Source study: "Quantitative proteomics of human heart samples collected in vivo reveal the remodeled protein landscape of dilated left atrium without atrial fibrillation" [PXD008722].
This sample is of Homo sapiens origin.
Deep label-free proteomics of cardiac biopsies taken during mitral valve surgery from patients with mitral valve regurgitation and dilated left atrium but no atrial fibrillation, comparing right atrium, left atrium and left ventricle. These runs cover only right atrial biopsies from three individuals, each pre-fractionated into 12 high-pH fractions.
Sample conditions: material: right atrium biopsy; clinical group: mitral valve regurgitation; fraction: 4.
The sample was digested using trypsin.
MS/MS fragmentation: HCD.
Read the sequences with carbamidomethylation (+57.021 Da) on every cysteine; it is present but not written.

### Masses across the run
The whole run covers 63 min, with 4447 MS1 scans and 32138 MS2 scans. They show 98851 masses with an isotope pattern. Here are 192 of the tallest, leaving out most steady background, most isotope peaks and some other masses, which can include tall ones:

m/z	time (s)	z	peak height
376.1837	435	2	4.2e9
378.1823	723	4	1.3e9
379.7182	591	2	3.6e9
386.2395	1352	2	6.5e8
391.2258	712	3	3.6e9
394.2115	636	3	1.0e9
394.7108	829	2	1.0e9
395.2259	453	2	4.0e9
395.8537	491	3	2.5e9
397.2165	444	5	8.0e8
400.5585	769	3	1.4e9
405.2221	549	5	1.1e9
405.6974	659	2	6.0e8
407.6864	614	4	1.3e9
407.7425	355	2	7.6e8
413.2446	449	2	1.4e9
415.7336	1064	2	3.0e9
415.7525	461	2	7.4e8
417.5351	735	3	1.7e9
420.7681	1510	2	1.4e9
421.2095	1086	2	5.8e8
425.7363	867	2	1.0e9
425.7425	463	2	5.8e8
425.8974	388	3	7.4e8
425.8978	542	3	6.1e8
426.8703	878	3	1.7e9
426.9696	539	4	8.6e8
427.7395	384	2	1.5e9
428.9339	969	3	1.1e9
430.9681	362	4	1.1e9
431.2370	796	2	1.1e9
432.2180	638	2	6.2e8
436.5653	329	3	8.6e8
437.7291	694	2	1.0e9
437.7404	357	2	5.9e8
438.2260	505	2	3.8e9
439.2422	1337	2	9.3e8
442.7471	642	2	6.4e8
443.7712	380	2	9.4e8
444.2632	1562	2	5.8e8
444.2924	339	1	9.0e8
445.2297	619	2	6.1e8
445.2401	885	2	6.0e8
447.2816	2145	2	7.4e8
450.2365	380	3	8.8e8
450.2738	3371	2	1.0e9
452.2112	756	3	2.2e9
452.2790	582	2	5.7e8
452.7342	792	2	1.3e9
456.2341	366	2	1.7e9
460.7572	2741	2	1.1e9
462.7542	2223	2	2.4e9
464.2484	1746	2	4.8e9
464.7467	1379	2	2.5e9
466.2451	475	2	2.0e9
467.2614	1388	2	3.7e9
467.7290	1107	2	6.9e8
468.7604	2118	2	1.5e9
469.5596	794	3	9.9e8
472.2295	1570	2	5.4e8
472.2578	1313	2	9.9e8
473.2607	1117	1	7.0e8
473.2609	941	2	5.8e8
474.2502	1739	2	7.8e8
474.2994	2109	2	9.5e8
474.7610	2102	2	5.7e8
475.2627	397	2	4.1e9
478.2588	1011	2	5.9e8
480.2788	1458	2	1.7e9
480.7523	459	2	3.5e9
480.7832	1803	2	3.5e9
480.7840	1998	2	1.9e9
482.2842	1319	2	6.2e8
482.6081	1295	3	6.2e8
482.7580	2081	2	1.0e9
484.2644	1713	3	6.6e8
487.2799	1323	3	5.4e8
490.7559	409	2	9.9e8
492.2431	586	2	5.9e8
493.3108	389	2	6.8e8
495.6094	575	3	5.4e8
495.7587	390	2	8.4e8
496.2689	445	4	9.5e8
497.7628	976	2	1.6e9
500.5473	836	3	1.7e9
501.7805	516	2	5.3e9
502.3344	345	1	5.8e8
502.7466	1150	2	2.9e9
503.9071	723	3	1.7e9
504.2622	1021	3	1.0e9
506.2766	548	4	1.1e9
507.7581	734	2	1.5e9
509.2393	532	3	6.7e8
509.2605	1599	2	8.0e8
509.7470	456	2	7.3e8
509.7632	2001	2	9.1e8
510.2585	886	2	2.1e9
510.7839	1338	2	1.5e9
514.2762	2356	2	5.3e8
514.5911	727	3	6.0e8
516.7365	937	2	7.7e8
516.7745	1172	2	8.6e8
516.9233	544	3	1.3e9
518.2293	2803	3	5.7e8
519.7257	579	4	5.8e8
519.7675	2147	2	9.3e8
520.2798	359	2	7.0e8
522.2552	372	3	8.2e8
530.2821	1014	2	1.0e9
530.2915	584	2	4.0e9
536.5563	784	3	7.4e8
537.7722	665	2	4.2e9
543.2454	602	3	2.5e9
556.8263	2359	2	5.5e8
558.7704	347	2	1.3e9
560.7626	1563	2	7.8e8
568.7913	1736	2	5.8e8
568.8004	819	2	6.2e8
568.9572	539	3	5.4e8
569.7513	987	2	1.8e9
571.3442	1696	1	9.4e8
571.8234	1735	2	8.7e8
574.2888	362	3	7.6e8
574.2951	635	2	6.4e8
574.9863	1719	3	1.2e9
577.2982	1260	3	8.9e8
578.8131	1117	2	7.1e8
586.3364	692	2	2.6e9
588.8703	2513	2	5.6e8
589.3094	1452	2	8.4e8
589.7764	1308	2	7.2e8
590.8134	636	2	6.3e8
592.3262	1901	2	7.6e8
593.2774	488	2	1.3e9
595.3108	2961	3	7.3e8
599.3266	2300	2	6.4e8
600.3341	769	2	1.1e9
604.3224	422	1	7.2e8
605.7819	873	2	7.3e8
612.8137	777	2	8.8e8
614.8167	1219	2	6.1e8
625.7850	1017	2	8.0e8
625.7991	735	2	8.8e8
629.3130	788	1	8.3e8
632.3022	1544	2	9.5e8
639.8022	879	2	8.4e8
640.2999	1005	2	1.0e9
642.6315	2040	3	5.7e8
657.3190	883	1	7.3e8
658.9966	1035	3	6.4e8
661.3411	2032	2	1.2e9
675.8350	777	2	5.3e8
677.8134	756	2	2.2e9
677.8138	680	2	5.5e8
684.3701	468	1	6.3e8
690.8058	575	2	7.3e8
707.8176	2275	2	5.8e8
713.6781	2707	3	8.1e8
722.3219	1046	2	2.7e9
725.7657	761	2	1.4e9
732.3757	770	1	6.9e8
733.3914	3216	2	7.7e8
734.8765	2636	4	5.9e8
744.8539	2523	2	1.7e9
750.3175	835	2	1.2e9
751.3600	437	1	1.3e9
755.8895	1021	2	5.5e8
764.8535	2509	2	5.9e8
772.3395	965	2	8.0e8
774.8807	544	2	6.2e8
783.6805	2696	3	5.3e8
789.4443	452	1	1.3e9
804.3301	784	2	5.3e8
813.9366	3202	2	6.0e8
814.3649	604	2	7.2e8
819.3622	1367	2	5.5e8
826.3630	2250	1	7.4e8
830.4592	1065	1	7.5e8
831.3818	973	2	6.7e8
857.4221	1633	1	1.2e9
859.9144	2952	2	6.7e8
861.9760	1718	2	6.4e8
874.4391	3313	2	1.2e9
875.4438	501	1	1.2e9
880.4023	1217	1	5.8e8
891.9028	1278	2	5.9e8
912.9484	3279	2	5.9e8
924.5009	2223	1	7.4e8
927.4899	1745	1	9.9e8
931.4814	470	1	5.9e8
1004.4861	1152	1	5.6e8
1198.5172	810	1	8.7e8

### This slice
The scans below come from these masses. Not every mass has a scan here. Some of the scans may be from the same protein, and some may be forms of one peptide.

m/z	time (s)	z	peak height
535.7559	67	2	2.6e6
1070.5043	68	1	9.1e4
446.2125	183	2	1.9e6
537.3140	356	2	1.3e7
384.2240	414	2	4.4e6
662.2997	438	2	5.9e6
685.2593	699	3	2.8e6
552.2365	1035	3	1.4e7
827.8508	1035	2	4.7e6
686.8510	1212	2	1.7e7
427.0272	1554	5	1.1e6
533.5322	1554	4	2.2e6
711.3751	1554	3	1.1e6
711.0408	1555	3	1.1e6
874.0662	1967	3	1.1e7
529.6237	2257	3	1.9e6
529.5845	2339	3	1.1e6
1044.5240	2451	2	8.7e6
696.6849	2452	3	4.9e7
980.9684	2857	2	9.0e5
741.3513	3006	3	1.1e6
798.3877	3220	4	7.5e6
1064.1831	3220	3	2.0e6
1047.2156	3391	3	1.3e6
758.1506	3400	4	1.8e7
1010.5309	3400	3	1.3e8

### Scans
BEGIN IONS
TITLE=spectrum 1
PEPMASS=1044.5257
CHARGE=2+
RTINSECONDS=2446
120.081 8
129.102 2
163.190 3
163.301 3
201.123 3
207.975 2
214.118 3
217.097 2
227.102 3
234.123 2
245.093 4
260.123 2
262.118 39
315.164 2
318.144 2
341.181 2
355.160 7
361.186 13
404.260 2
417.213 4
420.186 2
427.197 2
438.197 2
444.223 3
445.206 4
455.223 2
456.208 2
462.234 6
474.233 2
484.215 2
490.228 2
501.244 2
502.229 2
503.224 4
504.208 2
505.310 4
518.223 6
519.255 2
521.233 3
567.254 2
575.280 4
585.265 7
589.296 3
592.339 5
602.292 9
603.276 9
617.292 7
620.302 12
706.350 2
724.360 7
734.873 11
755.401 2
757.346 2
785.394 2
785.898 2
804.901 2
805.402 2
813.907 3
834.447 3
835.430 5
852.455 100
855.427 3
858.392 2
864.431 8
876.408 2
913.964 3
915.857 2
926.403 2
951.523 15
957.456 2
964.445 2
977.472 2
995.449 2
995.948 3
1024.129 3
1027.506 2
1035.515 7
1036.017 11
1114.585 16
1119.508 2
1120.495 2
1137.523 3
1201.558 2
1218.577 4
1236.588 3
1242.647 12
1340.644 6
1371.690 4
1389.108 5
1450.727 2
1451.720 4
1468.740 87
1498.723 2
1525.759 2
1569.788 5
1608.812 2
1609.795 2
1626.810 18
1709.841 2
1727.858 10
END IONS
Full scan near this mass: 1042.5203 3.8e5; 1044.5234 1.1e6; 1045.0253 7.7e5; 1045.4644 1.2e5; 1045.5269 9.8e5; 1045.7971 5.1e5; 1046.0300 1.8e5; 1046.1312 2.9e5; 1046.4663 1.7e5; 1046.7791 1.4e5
Ion assignments: 404.26 -> y3; 505.31 -> y4; 592.34 -> y5; 755.40 -> y6; 852.46 -> y7; 951.52 -> y8; 1114.59 -> y9; 1242.65 -> y10; 1371.69 -> y11; 1468.74 -> y12; 734.87 -> y12(2+); 1569.79 -> y13; 785.39 -> y13(2+); 1626.81 -> y14; 813.91 -> y14(2+); 1727.86 -> y15; 864.43 -> y15(2+); 913.96 -> y16(2+); 262.12 -> b2; 361.19 -> b3; 462.23 -> b4; 519.26 -> b5; 620.30 -> b6; 1137.52 -> b10; 1236.59 -> b11; 129.10 -> y1-H2O; 834.45 -> y7-H2O; 835.43 -> y7-NH3; 1450.73 -> y12-H2O; 1451.72 -> y12-NH3; 1608.81 -> y14-H2O; 1609.80 -> y14-NH3; 804.90 -> y14-H2O(2+); 805.40 -> y14-NH3(2+); 1709.84 -> y15-H2O; 855.43 -> y15-H2O(2+); 245.09 -> b2-NH3; 444.22 -> b4-H2O; 445.21 -> b4-NH3; 501.24 -> b5-H2O; 502.23 -> b5-NH3; 602.29 -> b6-H2O; 603.28 -> b6-NH3; 1119.51 -> b10-H2O; 1120.50 -> b10-NH3; 1218.58 -> b11-H2O; 234.12 -> a2; 1035.52 -> prec-H2O(2+); 1036.02 -> prec-NH3(2+); 201.12 -> int. VT; 214.12 -> int. NV; 227.10 -> int. PE; 260.12 -> int. TGT; 315.16 -> int. NVT; 355.16 -> int. PEQ; 456.21 -> int. TPEQ; 518.22 -> int. PEQY; 617.29 -> int. PEQYV; 706.35 -> int. PYSTTR; 120.08 -> imm(F); 785.90 -> y13(2+) M+1
Top hit: FNVTGTPEQYVPYSTTRK
Confidence: 99%

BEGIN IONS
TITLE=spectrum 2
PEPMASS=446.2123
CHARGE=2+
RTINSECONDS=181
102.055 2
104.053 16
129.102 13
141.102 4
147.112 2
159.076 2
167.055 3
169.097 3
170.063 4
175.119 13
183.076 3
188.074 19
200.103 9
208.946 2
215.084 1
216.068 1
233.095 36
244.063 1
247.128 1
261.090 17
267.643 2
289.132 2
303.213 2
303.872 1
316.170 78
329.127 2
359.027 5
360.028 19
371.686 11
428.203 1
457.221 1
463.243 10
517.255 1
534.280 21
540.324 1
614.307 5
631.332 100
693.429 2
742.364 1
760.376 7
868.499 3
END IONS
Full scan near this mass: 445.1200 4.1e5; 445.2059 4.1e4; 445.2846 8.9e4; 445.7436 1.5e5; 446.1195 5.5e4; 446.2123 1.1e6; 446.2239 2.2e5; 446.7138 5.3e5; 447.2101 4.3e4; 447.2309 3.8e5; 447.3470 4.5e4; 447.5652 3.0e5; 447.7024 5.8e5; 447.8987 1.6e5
Ion assignments: 175.12 -> y1; 303.21 -> y2; 463.24 -> y3; 534.28 -> y4; 267.64 -> y4(2+); 631.33 -> y5; 316.17 -> y5(2+); 760.38 -> y6; 261.09 -> b2; 517.26 -> y4-NH3; 614.31 -> y5-NH3; 742.36 -> y6-H2O; 371.69 -> y6-H2O(2+); 233.10 -> a2; 141.10 -> int. PA-CO; 169.10 -> int. PA; 289.13 -> int. CK; 329.13 -> int. PAC; 457.22 -> int. PACK; 102.06 -> imm(E); 104.05 -> imm(M)
Top hit: MEPACKR
Confidence: 99%

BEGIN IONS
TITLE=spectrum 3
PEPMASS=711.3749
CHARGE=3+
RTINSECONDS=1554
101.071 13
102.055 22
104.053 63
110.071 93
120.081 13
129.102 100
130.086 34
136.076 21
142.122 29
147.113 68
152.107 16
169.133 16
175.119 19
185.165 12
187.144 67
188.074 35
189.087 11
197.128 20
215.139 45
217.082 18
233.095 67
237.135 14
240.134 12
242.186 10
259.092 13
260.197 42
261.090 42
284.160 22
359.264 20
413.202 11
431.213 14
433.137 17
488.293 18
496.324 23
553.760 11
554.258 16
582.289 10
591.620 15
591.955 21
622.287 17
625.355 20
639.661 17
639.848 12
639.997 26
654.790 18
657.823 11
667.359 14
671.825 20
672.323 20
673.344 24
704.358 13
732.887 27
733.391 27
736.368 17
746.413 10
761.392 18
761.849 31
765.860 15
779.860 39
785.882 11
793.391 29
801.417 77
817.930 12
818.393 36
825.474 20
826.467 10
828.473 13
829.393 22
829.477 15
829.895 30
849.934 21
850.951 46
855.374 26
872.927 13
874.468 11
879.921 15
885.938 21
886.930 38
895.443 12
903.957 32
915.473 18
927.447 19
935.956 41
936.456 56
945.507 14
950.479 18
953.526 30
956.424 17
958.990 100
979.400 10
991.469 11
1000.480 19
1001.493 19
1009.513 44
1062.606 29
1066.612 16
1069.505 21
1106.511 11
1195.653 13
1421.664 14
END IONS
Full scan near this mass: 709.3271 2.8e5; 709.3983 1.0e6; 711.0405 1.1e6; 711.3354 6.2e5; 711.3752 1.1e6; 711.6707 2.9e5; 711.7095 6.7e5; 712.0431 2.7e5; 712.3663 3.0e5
Ion assignments: 147.11 -> y1; 260.20 -> y2; 359.26 -> y3; 496.32 -> y4; 1062.61 -> y9; 732.89 -> y12(2+); 801.42 -> y13(2+); 850.95 -> y14(2+); 915.47 -> y15(2+); 958.99 -> y16(2+); 639.66 -> y16(3+); 1009.51 -> y17(2+); 673.34 -> y17(3+); 215.14 -> b2; 431.21 -> b4; 1069.51 -> b9; 761.85 -> b13(2+); 818.39 -> b14(2+); 886.93 -> b15(2+); 936.46 -> b16(2+); 129.10 -> y1-H2O; 130.09 -> y1-NH3; 242.19 -> y2-H2O; 950.48 -> y16-NH3(2+); 197.13 -> b2-H2O; 284.16 -> b3-H2O; 413.20 -> b4-H2O; 927.45 -> b16-H2O(2+); 187.14 -> a2; 189.09 -> int. TS; 217.08 -> int. SE; 237.14 -> int. VH; 101.07 -> imm(Q); 102.06 -> imm(E); 104.05 -> imm(M); 110.07 -> imm(H); 640.00 -> y16(3+) M+1; 733.39 -> y12(2+) M+1
Top hit: LTSEVHMRDPNNQLHVIK via the M+1 peak
Confidence: 99%

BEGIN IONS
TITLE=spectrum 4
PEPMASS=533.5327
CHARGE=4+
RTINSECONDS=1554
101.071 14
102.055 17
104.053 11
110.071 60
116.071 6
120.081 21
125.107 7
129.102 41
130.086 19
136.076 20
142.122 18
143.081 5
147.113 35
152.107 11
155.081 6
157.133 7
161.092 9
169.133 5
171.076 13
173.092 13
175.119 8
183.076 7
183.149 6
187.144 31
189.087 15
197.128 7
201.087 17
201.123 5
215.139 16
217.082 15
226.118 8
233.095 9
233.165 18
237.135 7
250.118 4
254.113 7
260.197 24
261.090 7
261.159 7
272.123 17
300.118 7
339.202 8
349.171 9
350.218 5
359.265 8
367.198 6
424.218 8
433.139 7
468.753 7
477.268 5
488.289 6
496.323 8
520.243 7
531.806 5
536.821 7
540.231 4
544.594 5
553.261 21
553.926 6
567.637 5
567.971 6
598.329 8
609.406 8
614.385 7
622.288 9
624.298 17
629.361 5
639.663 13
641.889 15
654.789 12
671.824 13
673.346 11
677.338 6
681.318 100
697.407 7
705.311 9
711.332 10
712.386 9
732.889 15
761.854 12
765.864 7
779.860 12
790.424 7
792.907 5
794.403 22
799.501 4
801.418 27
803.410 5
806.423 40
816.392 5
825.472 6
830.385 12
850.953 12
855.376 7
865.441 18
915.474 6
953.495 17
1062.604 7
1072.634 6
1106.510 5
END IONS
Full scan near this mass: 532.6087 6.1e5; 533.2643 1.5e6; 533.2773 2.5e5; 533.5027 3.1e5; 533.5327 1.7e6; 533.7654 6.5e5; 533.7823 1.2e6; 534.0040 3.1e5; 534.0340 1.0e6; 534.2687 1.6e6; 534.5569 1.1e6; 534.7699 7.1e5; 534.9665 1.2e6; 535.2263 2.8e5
Ion assignments: 147.11 -> y1; 260.20 -> y2; 359.27 -> y3; 496.32 -> y4; 609.41 -> y5; 1062.60 -> y9; 531.81 -> y9(2+); 732.89 -> y12(2+); 801.42 -> y13(2+); 850.95 -> y14(2+); 567.64 -> y14(3+); 915.47 -> y15(2+); 639.66 -> y16(3+); 673.35 -> y17(3+); 215.14 -> b2; 761.85 -> b13(2+); 129.10 -> y1-H2O; 130.09 -> y1-NH3; 792.91 -> y13-NH3(2+); 197.13 -> b2-H2O; 187.14 -> a2; 350.22 -> int. LHV; 540.23 -> int. HMRD; 101.07 -> imm(Q); 102.06 -> imm(E); 104.05 -> imm(M); 110.07 -> imm(H); 567.97 -> y14(3+) M+1
Top hit: LTSEVHMRDPNNQLHVIK
Confidence: 99%
Further peaks fit a co-eluting peptide: EAALGAGFSDK/2 at m/z 533.26, with 201.09 -> b2; 272.12 -> b3; 349.17 -> y3; 553.26 -> y5; 624.30 -> y6; 681.32 -> y7; 794.40 -> y8; 865.44 -> y9

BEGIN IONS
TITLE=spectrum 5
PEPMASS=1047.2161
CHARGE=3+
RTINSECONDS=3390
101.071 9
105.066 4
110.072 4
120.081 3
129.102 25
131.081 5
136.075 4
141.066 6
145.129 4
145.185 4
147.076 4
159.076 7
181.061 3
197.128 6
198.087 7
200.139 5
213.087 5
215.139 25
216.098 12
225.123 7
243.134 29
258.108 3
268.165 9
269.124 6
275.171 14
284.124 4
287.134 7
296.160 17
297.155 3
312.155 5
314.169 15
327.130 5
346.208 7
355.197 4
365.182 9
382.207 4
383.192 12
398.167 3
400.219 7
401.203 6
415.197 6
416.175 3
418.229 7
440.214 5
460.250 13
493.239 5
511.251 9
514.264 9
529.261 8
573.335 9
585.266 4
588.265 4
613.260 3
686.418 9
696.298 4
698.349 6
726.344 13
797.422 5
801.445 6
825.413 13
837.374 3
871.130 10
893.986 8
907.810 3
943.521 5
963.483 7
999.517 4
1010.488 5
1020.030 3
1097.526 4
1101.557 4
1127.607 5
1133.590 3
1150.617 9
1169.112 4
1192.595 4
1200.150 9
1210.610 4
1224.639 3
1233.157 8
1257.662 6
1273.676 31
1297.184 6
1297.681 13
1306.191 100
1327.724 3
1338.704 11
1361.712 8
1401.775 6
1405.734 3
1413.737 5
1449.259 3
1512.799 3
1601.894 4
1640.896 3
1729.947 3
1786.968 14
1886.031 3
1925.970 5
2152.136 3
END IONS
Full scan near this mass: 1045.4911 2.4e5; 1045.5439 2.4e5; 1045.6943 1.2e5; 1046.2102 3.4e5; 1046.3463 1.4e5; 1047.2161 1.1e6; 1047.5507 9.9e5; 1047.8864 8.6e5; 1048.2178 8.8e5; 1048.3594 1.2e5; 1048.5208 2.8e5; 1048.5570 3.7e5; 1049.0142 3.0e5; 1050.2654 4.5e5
Ion assignments: 147.08 -> y1; 275.17 -> y2; 346.21 -> y3; 460.25 -> y4; 573.34 -> y5; 686.42 -> y6; 801.45 -> y7; 1273.68 -> y11; 1401.78 -> y12; 1601.89 -> y14; 1729.95 -> y16; 1786.97 -> y17; 893.99 -> y17(2+); 1886.03 -> y18; 943.52 -> y18(2+); 1150.62 -> y22(2+); 1200.15 -> y23(2+); 1257.66 -> y24(2+); 1306.19 -> y25(2+); 1413.74 -> y27(2+); 1449.26 -> y28(2+); 243.13 -> b2; 314.17 -> b3; 401.20 -> b4; 529.26 -> b5; 1297.18 -> y25-H2O(2+); 1297.68 -> y25-NH3(2+); 1361.71 -> y26-NH3(2+); 225.12 -> b2-H2O; 296.16 -> b3-H2O; 383.19 -> b4-H2O; 511.25 -> b5-H2O; 215.14 -> a2; 131.08 -> int. AS-CO; 141.07 -> int. AS-H2O; 159.08 -> int. AS; 198.09 -> int. SQ-H2O; 200.14 -> int. AK; 213.09 -> int. PD; 216.10 -> int. SQ; 269.12 -> int. ASQ-H2O; 287.13 -> int. ASQ; 312.16 -> int. PDV; 355.20 -> int. KPE; 400.22 -> int. LASQ; 415.20 -> int. D[-18.0106]GFL; 440.21 -> int. QPDV; 588.27 -> int. PEFVD; 613.26 -> int. PDVD[-18.0106]GF; 101.07 -> imm(Q); 120.08 -> imm(F)
Top hit: ELASQPDVD[-18.0106]GFLVGGASLKPEFVDIINAKQ
Confidence: 85%

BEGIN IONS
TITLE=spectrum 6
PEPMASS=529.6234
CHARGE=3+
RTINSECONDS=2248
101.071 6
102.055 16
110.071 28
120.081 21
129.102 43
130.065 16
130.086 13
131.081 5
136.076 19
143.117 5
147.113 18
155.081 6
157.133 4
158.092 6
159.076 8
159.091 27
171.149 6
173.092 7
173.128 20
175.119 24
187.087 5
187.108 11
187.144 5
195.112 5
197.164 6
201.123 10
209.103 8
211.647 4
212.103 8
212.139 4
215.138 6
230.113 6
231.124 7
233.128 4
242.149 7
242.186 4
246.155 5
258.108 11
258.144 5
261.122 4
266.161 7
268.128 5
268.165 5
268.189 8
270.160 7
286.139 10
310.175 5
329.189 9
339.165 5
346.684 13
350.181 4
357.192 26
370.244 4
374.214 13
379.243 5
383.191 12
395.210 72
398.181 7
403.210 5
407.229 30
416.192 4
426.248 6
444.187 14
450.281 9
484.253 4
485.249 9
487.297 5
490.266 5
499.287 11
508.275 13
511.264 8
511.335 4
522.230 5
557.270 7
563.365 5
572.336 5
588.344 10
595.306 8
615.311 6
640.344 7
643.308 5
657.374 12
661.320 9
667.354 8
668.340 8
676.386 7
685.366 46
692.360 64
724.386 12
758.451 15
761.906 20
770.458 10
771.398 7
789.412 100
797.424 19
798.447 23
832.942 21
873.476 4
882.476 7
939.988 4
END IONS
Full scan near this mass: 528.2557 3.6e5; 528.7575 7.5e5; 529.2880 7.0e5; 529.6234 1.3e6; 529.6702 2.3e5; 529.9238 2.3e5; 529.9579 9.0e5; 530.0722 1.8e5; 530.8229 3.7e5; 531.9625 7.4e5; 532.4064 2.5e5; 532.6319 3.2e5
Ion assignments: 147.11 -> y1; 310.18 -> y2; 407.23 -> y3; 508.28 -> y4; 595.31 -> y5; 692.36 -> y6; 346.68 -> y6(2+); 789.41 -> y7; 395.21 -> y7(2+); 242.19 -> b2; 370.24 -> b3; 499.29 -> b4; 685.37 -> b5; 798.45 -> b6; 129.10 -> y1-H2O; 130.09 -> y1-NH3; 490.27 -> y4-H2O; 771.40 -> y7-H2O; 667.35 -> b5-H2O; 668.34 -> b5-NH3; 657.37 -> a5; 770.46 -> a6; 195.11 -> int. PP; 230.11 -> int. QE-CO; 233.13 -> int. PY-CO; 242.15 -> int. IQ; 258.11 -> int. QE; 261.12 -> int. PY; 268.13 -> int. PST-H2O; 286.14 -> int. PST; 383.19 -> int. PPST; 444.19 -> int. QEW; 557.27 -> int. IQEW; 643.31 -> int. PPSTPY; 101.07 -> imm(Q); 102.06 -> imm(E); 136.08 -> imm(Y); 159.09 -> imm(W)
Top hit: KIQEWIPPSTPYK
Confidence: 99%

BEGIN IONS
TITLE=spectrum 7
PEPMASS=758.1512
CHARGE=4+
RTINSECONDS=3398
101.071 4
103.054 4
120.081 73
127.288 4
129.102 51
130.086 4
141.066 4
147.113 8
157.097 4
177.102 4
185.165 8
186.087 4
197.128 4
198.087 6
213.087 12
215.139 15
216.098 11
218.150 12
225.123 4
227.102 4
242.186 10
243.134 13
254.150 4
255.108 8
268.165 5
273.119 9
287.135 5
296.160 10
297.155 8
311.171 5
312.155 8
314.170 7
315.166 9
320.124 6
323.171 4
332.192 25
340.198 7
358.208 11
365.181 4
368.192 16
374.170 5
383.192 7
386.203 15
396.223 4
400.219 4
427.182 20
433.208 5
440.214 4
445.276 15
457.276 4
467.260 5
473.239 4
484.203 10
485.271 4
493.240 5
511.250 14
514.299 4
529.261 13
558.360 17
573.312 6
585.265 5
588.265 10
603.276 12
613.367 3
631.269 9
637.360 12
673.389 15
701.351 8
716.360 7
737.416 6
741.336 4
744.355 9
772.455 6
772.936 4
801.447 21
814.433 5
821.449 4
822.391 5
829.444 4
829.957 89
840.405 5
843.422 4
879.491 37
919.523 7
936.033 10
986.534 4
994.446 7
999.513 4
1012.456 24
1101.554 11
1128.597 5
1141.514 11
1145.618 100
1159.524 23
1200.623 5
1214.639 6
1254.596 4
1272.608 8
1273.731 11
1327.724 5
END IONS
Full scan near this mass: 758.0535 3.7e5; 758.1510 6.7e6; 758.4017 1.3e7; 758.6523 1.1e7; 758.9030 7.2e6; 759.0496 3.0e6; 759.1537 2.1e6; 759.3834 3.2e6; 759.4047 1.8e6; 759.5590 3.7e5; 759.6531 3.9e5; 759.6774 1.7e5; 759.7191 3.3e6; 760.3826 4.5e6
Against scan 5, this peptide measures about 110.05 Da lighter. Recurring here: that scan's b2, b3 and b5.
Ion assignments: 147.11 -> y1; 218.15 -> y2; 332.19 -> y3; 445.28 -> y4; 558.36 -> y5; 673.39 -> y6; 772.46 -> y7; 919.52 -> y8; 1145.62 -> y10; 573.31 -> y10(2+); 637.36 -> y11(2+); 737.42 -> y13(2+); 772.94 -> y14(2+); 801.45 -> y15(2+); 829.96 -> y16(2+); 879.49 -> y17(2+); 936.03 -> y18(2+); 243.13 -> b2; 314.17 -> b3; 529.26 -> b5; 741.34 -> b7; 840.41 -> b8; 1012.46 -> b10; 1159.52 -> b11; 1272.61 -> b12; 129.10 -> y1-H2O; 130.09 -> y1-NH3; 315.17 -> y3-NH3; 1128.60 -> y10-NH3; 821.45 -> y16-NH3(2+); 225.12 -> b2-H2O; 296.16 -> b3-H2O; 383.19 -> b4-H2O; 511.25 -> b5-H2O; 822.39 -> b8-H2O; 994.45 -> b10-H2O; 1141.51 -> b11-H2O; 1254.60 -> b12-H2O; 215.14 -> a2; 157.10 -> int. VG; 186.09 -> int. NA; 198.09 -> int. SQ-H2O; 213.09 -> int. PD; 216.10 -> int. SQ; 227.10 -> int. PE; 242.19 -> int. LK; 273.12 -> int. GGAS; 287.14 -> int. ASQ; 312.16 -> int. PDV; 320.12 -> int. DGF; 374.17 -> int. PEF; 400.22 -> int. LASQ; 427.18 -> int. PDVD; 433.21 -> int. DGFL; 440.21 -> int. QPDV; 473.24 -> int. PEFV; 484.20 -> int. PDVDG; 588.27 -> int. PEFVD; 631.27 -> int. PDVDGF; 701.35 -> int. PEFVDI; 101.07 -> imm(Q); 120.08 -> imm(F)
Top hit: ELASQPDVDGFLVGGASLKPEFVDIINAK
Confidence: 99%

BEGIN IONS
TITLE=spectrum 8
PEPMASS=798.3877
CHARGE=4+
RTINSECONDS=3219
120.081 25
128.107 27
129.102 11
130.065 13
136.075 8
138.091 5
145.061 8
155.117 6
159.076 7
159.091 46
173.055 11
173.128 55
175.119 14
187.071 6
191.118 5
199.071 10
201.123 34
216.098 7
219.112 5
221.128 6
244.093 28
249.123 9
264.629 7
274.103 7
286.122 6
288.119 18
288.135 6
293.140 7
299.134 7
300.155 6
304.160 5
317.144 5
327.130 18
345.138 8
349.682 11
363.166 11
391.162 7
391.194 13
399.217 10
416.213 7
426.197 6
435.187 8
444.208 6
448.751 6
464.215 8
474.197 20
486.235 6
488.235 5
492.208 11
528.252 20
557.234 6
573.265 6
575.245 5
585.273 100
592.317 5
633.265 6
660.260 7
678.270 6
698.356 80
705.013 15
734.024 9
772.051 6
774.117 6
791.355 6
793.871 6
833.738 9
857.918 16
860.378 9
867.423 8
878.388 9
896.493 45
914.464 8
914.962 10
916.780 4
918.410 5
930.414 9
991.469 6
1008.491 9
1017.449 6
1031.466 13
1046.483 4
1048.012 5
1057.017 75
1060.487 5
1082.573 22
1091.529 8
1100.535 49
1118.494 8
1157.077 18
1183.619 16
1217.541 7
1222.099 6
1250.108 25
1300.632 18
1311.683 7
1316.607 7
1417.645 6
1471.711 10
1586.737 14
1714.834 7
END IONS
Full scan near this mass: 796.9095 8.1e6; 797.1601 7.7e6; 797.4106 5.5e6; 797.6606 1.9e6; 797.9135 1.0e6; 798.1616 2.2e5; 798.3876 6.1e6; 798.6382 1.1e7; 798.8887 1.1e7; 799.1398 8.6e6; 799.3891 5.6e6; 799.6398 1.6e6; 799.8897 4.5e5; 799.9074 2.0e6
Ion assignments: 175.12 -> y1; 304.16 -> y2; 391.19 -> y3; 528.25 -> y4; 264.63 -> y4(2+); 585.27 -> y5; 293.14 -> y5(2+); 698.36 -> y6; 349.68 -> y6(2+); 399.22 -> y7(2+); 896.49 -> y8; 448.75 -> y8(2+); 1082.57 -> y9; 1183.62 -> y10; 592.32 -> y10(2+); 1311.68 -> y12; 1471.71 -> y13; 1586.74 -> y14; 793.87 -> y14(2+); 1714.83 -> y15; 857.92 -> y15(2+); 914.46 -> y16(2+); 1008.49 -> y18(2+); 1057.02 -> y19(2+); 705.01 -> y19(3+); 1100.54 -> y20(2+); 734.02 -> y20(3+); 1157.08 -> y21(2+); 1250.11 -> y23(2+); 833.74 -> y23(3+); 1300.63 -> y24(2+); 867.42 -> y24(3+); 201.12 -> b2; 444.21 -> b5; 878.39 -> b9; 991.47 -> b10; 1048.01 -> y19-H2O(2+); 1091.53 -> y20-H2O(2+); 426.20 -> b5-H2O; 573.27 -> b6-H2O; 860.38 -> b9-H2O; 1060.49 -> b11-H2O; 173.13 -> a2; 416.21 -> a5; 145.06 -> int. N[+0.9840]G-CO; 159.08 -> int. TG; 173.06 -> int. N[+0.9840]G; 187.07 -> int. GE; 191.12 -> int. AF-CO; 219.11 -> int. AF; 221.13 -> int. FT-CO; 244.09 -> int. N[+0.9840]GA; 249.12 -> int. FT; 274.10 -> int. TN[+0.9840]G; 286.12 -> int. PGM; 288.12 -> int. TGE; 288.14 -> int. TW; 300.16 -> int. GEI; 345.14 -> int. TN[+0.9840]GA; 391.16 -> int. N[+0.9840]GAF; 435.19 -> int. FTGE; 120.08 -> imm(F); 159.09 -> imm(W); 914.96 -> y16(2+) M+1
Top hit: VTN[+0.9840]GAFTGEISPGMIKDCGATWVVLGHSER
Confidence: 95%

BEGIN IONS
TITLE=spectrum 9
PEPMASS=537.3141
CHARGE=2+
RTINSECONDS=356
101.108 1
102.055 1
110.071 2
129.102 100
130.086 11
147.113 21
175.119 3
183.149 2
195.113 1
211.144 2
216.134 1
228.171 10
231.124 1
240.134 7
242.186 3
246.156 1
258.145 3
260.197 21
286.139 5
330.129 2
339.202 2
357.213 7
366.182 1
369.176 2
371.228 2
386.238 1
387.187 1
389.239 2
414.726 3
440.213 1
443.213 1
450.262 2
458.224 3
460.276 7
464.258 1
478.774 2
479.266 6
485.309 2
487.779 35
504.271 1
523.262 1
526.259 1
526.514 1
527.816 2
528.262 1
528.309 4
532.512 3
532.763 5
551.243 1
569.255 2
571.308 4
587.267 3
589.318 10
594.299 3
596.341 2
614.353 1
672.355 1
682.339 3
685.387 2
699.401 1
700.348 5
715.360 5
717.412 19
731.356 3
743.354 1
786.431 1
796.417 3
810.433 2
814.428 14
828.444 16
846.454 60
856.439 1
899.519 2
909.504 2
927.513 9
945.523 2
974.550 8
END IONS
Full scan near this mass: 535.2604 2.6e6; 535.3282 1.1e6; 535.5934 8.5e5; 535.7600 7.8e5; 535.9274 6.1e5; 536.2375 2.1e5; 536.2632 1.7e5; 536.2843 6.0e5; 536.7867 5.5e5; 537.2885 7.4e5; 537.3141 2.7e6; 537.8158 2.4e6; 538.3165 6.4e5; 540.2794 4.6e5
Ion assignments: 147.11 -> y1; 260.20 -> y2; 389.24 -> y3; 460.28 -> y4; 589.32 -> y5; 717.41 -> y6; 846.45 -> y7; 974.55 -> y8; 487.78 -> y8(2+); 228.17 -> b2; 357.21 -> b3; 485.31 -> b4; 614.35 -> b5; 685.39 -> b6; 814.43 -> b7; 927.51 -> b8; 464.26 -> b8(2+); 129.10 -> y1-H2O; 130.09 -> y1-NH3; 242.19 -> y2-H2O; 371.23 -> y3-H2O; 571.31 -> y5-H2O; 699.40 -> y6-H2O; 828.44 -> y7-H2O; 414.73 -> y7-H2O(2+); 478.77 -> y8-H2O(2+); 479.27 -> y8-NH3(2+); 211.14 -> b2-NH3; 339.20 -> b3-H2O; 596.34 -> b5-H2O; 796.42 -> b7-H2O; 909.50 -> b8-H2O; 786.43 -> a7; 899.52 -> a8; 528.31 -> prec-H2O(2+); 240.13 -> int. KE-H2O; 258.15 -> int. KE; 330.13 -> int. EAE; 369.18 -> int. EKE-H2O; 386.24 -> int. KEK; 387.19 -> int. EKE; 443.21 -> int. EAEL; 458.22 -> int. EKEA; 101.11 -> imm(K); 102.06 -> imm(E)
Top hit: VKEKEAELK
Confidence: 99%

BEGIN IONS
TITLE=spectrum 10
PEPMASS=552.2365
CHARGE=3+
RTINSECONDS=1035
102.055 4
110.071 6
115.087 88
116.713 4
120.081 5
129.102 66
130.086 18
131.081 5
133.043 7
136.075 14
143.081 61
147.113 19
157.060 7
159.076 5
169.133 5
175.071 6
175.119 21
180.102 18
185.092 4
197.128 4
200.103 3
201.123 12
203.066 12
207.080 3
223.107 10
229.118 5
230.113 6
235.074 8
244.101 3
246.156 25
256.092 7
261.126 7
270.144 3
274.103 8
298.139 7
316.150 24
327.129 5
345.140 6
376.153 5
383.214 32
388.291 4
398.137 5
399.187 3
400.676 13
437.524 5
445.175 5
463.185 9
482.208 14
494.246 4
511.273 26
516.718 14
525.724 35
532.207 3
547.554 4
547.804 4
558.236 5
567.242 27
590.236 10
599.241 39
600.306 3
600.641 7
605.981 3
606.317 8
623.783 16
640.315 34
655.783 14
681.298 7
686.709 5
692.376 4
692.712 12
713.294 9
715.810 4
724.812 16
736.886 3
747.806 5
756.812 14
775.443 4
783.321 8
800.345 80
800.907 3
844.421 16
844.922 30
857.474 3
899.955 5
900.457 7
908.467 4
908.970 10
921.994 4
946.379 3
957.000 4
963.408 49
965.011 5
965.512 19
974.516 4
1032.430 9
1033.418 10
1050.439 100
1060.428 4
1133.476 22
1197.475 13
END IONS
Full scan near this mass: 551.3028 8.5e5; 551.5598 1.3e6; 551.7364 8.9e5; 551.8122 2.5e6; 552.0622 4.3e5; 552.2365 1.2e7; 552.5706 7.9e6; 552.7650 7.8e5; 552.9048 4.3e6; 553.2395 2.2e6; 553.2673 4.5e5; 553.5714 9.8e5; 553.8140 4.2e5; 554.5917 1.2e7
Ion assignments: 175.12 -> y1; 246.16 -> y2; 383.21 -> y3; 511.27 -> y4; 640.32 -> y5; 800.35 -> y6; 400.68 -> y6(2+); 963.41 -> y7; 482.21 -> y7(2+); 1050.44 -> y8; 525.72 -> y8(2+); 1197.48 -> y9; 599.24 -> y9(2+); 655.78 -> y10(2+); 713.29 -> y11(2+); 756.81 -> y12(2+); 143.08 -> b2; 230.11 -> b3; 345.14 -> b4; 494.25 -> y4-NH3; 783.32 -> y6-NH3; 946.38 -> y7-NH3; 1032.43 -> y8-H2O; 1033.42 -> y8-NH3; 516.72 -> y8-H2O(2+); 1133.48 -> y9-CH4SO; 567.24 -> y9-CH4SO(2+); 590.24 -> y9-H2O(2+); 623.78 -> y10-CH4SO(2+); 681.30 -> y11-CH4SO(2+); 724.81 -> y12-CH4SO(2+); 747.81 -> y12-H2O(2+); 327.13 -> b4-H2O; 115.09 -> a2; 131.08 -> int. AS-CO; 159.08 -> int. AS; 175.07 -> int. SD-CO; 201.12 -> int. DL-CO; 203.07 -> int. SD; 207.08 -> int. M[+15.9949]S-CO; 229.12 -> int. DL; 235.07 -> int. M[+15.9949]S; 256.09 -> int. ASD-H2O; 261.13 -> int. LM[+15.9949]; 274.10 -> int. ASD; 298.14 -> int. SDL-H2O; 316.15 -> int. SDL; 376.15 -> int. DLM[+15.9949]; 398.14 -> int. M[+15.9949]SY; 463.19 -> int. SDLM[+15.9949]; 102.06 -> imm(E); 110.07 -> imm(H); 133.04 -> imm(C(cam)); 136.08 -> imm(Y)
Top hit: AASDLM[+15.9949]SYCEQHAR
Confidence: 99%

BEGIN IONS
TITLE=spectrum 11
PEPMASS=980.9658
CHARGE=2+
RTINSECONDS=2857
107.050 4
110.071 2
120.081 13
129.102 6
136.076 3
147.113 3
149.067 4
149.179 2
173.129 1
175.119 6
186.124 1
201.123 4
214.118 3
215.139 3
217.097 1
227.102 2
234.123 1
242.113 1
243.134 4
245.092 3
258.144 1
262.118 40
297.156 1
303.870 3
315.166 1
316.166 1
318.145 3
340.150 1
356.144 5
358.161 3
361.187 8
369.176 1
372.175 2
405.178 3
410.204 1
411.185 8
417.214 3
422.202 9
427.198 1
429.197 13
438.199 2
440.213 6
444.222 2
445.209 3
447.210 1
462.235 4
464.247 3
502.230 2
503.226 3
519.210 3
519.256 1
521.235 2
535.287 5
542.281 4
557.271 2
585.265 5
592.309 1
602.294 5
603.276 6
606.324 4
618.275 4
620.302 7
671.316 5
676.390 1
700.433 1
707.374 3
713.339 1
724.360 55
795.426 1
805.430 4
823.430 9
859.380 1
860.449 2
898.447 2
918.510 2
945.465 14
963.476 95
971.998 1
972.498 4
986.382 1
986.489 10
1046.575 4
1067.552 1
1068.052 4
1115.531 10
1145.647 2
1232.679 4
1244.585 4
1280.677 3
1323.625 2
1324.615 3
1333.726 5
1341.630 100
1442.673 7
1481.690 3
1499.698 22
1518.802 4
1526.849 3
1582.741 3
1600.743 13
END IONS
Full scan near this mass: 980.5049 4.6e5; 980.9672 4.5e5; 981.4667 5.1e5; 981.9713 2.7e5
Relative to scan 1, the neutral mass is about 127.12 Da lighter. The peaks in common include scan 1's b2, b3, b4, b5 and b6. Shifted by that mass, divided by the ion's charge: that scan's y10 to 1115.53 (y9 here), y11 to 1244.59 (y10 here), y12 to 1341.63 (y11 here), y12(2+) to 671.32 (y11(2+) here), y13 to 1442.67 (y12 here).
Ion assignments: 175.12 -> y1; 464.25 -> y4; 724.36 -> y6; 823.43 -> y7; 986.49 -> y8; 1115.53 -> y9; 1244.59 -> y10; 1341.63 -> y11; 671.32 -> y11(2+); 1442.67 -> y12; 1499.70 -> y13; 1600.74 -> y14; 262.12 -> b2; 361.19 -> b3; 462.24 -> b4; 519.26 -> b5; 620.30 -> b6; 1323.63 -> y11-H2O; 1324.62 -> y11-NH3; 1481.69 -> y13-H2O; 1582.74 -> y14-H2O; 245.09 -> b2-NH3; 444.22 -> b4-H2O; 445.21 -> b4-NH3; 502.23 -> b5-NH3; 602.29 -> b6-H2O; 603.28 -> b6-NH3; 234.12 -> a2; 592.31 -> a6; 173.13 -> int. VT-CO; 186.12 -> int. NV-CO; 201.12 -> int. VT; 214.12 -> int. NV; 227.10 -> int. PE; 258.14 -> int. VTG; 297.16 -> int. NVT-H2O; 315.17 -> int. NVT; 356.14 -> int. PEQ[+0.9840]; 519.21 -> int. PEQ[+0.9840]Y; 618.28 -> int. PEQ[+0.9840]YV; 120.08 -> imm(F); 136.08 -> imm(Y)
Top hit: FNVTGTPEQ[+0.9840]YVPYSTTR
Confidence: 99%

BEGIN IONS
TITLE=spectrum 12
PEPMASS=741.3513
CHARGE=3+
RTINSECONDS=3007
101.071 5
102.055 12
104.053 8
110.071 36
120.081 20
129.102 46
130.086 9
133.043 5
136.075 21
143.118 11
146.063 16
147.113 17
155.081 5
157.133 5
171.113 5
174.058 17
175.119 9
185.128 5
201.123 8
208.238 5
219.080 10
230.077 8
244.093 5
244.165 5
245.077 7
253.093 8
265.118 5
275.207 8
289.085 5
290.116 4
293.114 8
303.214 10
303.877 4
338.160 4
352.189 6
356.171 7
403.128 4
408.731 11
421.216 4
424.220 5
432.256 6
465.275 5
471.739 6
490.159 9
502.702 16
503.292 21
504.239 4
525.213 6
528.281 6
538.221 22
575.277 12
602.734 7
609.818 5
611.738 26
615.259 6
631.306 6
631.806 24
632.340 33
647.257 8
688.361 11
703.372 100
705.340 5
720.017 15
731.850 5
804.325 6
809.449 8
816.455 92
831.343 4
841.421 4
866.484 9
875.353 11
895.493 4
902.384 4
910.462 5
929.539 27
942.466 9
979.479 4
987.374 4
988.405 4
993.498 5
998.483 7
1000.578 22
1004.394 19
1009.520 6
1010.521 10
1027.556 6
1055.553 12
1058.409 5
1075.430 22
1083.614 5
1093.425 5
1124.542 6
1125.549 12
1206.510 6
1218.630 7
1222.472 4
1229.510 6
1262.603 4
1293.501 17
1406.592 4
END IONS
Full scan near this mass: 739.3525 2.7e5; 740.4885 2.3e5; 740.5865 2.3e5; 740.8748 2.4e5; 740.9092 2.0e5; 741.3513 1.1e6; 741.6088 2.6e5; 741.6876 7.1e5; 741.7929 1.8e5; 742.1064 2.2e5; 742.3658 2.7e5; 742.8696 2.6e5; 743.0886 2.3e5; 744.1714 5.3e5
Ion assignments: 147.11 -> y1; 303.21 -> y2; 432.26 -> y3; 503.29 -> y4; 632.34 -> y5; 703.37 -> y6; 352.19 -> y6(2+); 816.46 -> y7; 408.73 -> y7(2+); 929.54 -> y8; 465.28 -> y8(2+); 1000.58 -> y9; 910.46 -> y17(2+); 174.06 -> b1; 289.09 -> b2; 403.13 -> b3; 490.16 -> b4; 804.33 -> b7; 875.35 -> b8; 1004.39 -> b9; 502.70 -> b9(2+); 1075.43 -> b10; 538.22 -> b10(2+); 1222.47 -> b11; 611.74 -> b11(2+); 1293.50 -> b12; 647.26 -> b12(2+); 1406.59 -> b13; 129.10 -> y1-H2O; 130.09 -> y1-NH3; 1083.61 -> y10-CH4SO; 987.37 -> b9-NH3; 1058.41 -> b10-NH3; 602.73 -> b11-H2O(2+); 1229.51 -> b12-CH4SO; 146.06 -> a1; 720.02 -> prec-CH4SO(3+); 157.13 -> int. AL-CO; 185.13 -> int. AL; 219.08 -> int. AM[+15.9949]; 230.08 -> int. DN; 290.12 -> int. AM[+15.9949]A; 102.06 -> imm(E); 104.05 -> imm(M)
Top hit: [+42.0106]-MDNSGKEAEAM[+15.9949]ALLAEAERK
Confidence: 99%

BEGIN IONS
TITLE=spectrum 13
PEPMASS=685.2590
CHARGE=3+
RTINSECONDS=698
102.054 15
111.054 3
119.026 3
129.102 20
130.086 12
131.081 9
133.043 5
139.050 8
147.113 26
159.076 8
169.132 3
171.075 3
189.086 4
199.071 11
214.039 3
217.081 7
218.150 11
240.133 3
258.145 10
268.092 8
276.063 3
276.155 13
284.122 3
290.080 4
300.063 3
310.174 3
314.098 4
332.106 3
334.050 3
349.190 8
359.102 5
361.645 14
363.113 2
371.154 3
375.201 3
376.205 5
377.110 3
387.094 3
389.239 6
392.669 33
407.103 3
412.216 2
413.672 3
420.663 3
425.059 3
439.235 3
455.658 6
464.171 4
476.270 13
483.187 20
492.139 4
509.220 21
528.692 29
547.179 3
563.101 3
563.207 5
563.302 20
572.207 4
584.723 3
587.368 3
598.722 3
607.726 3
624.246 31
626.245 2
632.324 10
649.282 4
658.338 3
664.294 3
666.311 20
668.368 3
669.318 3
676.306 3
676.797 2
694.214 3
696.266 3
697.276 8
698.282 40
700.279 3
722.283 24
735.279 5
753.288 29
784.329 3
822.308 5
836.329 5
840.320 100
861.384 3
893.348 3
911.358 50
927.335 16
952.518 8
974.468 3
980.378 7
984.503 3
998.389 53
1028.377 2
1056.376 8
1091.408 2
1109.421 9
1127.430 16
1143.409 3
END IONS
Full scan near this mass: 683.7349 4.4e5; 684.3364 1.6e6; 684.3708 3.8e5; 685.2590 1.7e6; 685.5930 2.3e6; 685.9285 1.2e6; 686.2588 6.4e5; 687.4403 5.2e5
Ion assignments: no ion series assigned
Top hit: unknown

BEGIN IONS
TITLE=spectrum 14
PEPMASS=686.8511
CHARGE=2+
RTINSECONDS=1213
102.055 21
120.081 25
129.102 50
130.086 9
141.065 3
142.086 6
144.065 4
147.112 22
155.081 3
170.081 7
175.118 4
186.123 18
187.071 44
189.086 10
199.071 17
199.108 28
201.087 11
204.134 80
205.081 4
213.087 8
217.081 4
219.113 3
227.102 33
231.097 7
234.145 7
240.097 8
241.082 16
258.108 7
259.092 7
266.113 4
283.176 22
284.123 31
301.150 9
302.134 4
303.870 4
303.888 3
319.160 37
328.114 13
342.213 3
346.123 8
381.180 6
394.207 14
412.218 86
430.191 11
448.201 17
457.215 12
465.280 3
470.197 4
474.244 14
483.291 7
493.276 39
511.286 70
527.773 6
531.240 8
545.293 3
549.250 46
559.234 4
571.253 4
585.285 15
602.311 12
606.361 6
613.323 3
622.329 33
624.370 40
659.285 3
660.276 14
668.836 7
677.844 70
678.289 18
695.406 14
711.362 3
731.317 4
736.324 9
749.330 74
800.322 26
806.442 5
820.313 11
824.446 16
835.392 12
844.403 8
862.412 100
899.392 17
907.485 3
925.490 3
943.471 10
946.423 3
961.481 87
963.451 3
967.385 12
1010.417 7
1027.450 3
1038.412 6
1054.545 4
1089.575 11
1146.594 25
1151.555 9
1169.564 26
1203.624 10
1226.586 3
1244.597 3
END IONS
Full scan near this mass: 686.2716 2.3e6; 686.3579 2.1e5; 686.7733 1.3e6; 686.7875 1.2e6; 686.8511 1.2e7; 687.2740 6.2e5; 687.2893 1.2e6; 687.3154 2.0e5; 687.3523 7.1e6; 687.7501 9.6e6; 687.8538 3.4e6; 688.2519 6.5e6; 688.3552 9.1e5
Ion assignments: 147.11 -> y1; 204.13 -> y2; 319.16 -> y3; 448.20 -> y4; 187.07 -> b2; 925.49 -> b10; 1054.55 -> b11; 1169.56 -> b12; 1226.59 -> b13; 129.10 -> y1-H2O; 130.09 -> y1-NH3; 186.12 -> y2-H2O; 301.15 -> y3-H2O; 302.13 -> y3-NH3; 430.19 -> y4-H2O; 711.36 -> y7-H2O; 907.49 -> b10-H2O; 1151.56 -> b12-H2O; 677.84 -> prec-H2O(2+); 102.06 -> imm(E)
Top hit: DALGSLSPALEDGK
Confidence: 55%

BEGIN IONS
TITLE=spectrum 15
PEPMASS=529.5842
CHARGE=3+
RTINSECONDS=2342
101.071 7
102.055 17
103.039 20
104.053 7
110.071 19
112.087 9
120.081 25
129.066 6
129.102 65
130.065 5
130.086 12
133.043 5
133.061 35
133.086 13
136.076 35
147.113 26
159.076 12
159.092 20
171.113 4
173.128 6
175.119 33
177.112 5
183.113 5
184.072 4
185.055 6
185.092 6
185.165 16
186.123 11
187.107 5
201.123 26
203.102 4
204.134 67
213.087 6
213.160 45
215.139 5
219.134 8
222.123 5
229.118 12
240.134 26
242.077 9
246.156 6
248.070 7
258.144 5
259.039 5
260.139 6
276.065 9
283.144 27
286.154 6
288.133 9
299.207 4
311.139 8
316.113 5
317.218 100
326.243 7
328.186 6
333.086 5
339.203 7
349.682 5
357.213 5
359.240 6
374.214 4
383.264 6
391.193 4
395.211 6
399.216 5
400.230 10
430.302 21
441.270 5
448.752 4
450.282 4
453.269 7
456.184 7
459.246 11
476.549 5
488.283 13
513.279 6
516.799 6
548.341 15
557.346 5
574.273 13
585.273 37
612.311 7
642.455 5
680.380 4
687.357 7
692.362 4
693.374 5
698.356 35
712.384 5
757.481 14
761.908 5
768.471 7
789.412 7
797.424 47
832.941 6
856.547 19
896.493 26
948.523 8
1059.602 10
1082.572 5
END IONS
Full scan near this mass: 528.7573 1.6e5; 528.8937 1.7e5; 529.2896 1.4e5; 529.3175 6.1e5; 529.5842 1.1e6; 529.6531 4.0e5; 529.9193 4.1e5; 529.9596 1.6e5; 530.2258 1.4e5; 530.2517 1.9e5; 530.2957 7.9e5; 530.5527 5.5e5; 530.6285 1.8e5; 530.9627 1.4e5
Compared with scan 8, this peptide measures about 1603.79 Da lighter. Recurring here: that scan's y3, y5, y6, y6(2+), y7(2+), y8, y8(2+) and y9.
Ion assignments: 175.12 -> y1; 391.19 -> y3; 585.27 -> y5; 698.36 -> y6; 349.68 -> y6(2+); 797.42 -> y7; 399.22 -> y7(2+); 896.49 -> y8; 448.75 -> y8(2+); 1082.57 -> y9; 276.07 -> b2; 333.09 -> b3; 286.15 -> y2-H2O; 248.07 -> a2; 102.06 -> imm(E); 110.07 -> imm(H); 112.09 -> imm(R-NH3); 133.04 -> imm(C(cam)); 159.09 -> imm(W)
Top hit: DCGATWVVLGHSER
Confidence: 99%

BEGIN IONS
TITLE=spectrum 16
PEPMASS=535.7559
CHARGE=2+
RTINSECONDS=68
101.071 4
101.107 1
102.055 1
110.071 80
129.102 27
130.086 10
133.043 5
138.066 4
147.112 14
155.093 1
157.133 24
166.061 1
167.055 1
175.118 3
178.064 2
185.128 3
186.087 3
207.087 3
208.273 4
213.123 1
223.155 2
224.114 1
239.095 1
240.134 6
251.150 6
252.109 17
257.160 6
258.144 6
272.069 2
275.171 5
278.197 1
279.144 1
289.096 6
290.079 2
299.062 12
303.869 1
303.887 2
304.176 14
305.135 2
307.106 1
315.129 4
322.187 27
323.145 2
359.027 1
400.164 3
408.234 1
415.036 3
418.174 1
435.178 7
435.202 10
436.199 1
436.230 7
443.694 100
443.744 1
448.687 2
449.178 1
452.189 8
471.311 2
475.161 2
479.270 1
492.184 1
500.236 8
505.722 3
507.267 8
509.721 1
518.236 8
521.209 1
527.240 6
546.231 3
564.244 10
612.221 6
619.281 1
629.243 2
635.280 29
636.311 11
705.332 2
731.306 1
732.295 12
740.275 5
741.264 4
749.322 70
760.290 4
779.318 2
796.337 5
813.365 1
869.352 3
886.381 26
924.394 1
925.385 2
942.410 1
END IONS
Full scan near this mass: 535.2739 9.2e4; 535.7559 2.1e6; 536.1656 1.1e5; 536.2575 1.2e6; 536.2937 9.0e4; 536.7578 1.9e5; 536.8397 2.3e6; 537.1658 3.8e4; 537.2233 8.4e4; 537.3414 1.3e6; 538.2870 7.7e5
Ion assignments: 147.11 -> y1; 275.17 -> y2; 435.20 -> y3; 564.24 -> y4; 635.28 -> y5; 749.32 -> y6; 886.38 -> y7; 443.69 -> y7(2+); 500.24 -> y8(2+); 185.13 -> b2; 322.19 -> b3; 436.23 -> b4; 507.27 -> b5; 636.31 -> b6; 796.34 -> b7; 924.39 -> b8; 129.10 -> y1-H2O; 130.09 -> y1-NH3; 257.16 -> y2-H2O; 258.14 -> y2-NH3; 418.17 -> y3-NH3; 546.23 -> y4-H2O; 731.31 -> y6-H2O; 732.30 -> y6-NH3; 869.35 -> y7-NH3; 435.18 -> y7-NH3(2+); 304.18 -> b3-H2O; 619.28 -> b6-NH3; 779.32 -> b7-NH3; 157.13 -> a2; 408.23 -> a4; 479.27 -> a5; 527.24 -> prec-NH3(2+); 186.09 -> int. NA; 223.16 -> int. LH-CO; 224.11 -> int. HN-CO; 251.15 -> int. LH; 252.11 -> int. HN; 272.07 -> int. EC-H2O; 289.10 -> int. CQ; 290.08 -> int. EC; 315.13 -> int. NAE; 323.15 -> int. HNA; 452.19 -> int. HNAE; 475.16 -> int. NAEC; 101.07 -> imm(Q); 101.11 -> imm(K); 102.06 -> imm(E); 110.07 -> imm(H); 133.04 -> imm(C(cam))
Top hit: ALHNAECQK
Confidence: 99%

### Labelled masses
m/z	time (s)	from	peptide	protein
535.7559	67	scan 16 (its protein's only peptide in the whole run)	ALHNAECQK	PTN (rests on one peptide)
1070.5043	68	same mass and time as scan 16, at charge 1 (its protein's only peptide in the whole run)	ALHNAECQK	PTN (rests on one peptide)
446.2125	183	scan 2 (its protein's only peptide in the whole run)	MEPACKR	FOLR2 (rests on one peptide)
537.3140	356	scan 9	VKEKEAELK	SEPTIN11 (or a close relative)
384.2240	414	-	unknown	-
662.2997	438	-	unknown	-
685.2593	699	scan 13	unknown	-
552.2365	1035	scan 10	AASDLM[+15.9949]SYCEQHAR	GNG7
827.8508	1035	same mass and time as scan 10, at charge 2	AASDLM[+15.9949]SYCEQHAR	GNG7
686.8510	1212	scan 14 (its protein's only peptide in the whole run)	DALGSLSPALEDGK (uncertain)	FHDC1, if the peptide is right (rests on one peptide)
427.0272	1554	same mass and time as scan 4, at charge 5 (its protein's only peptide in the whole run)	LTSEVHMRDPNNQLHVIK	TRAPPC8 (rests on one peptide)
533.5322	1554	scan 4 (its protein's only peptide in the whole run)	LTSEVHMRDPNNQLHVIK	TRAPPC8 (rests on one peptide)
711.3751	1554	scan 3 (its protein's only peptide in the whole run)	LTSEVHMRDPNNQLHVIK via the M+1 peak	TRAPPC8 (rests on one peptide)
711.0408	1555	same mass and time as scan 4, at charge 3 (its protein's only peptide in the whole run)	LTSEVHMRDPNNQLHVIK	TRAPPC8 (rests on one peptide)
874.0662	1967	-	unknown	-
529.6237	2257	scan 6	KIQEWIPPSTPYK	NDUFA12
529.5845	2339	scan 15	DCGATWVVLGHSER	TPI1
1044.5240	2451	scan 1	FNVTGTPEQYVPYSTTRK	NDUFA12
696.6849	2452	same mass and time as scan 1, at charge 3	FNVTGTPEQYVPYSTTRK	NDUFA12
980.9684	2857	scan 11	FNVTGTPEQ[+0.9840]YVPYSTTR	NDUFA12
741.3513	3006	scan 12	[+42.0106]-MDNSGKEAEAM[+15.9949]ALLAEAERK	NAPA
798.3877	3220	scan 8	VTN[+0.9840]GAFTGEISPGMIKDCGATWVVLGHSER	TPI1
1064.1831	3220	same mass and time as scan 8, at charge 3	VTN[+0.9840]GAFTGEISPGMIKDCGATWVVLGHSER	TPI1
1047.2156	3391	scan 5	ELASQPDVD[-18.0106]GFLVGGASLKPEFVDIINAKQ	TPI1
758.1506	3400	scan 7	ELASQPDVDGFLVGGASLKPEFVDIINAK	TPI1
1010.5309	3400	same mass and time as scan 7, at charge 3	ELASQPDVDGFLVGGASLKPEFVDIINAK	TPI1

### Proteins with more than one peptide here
- Scans 1, 6 and 11: 3 peptides of NADH dehydrogenase [ubiquinone] 1 alpha subcomplex subunit 12 (NDUFA12, Q9UI09). These scans cover residues 115-145 of its 145 residues.
- Scans 5, 7, 8 and 15: 4 peptides of Triosephosphate isomerase (TPI1, P60174). These scans cover residues 70-99 and 220-249 of its 249 residues.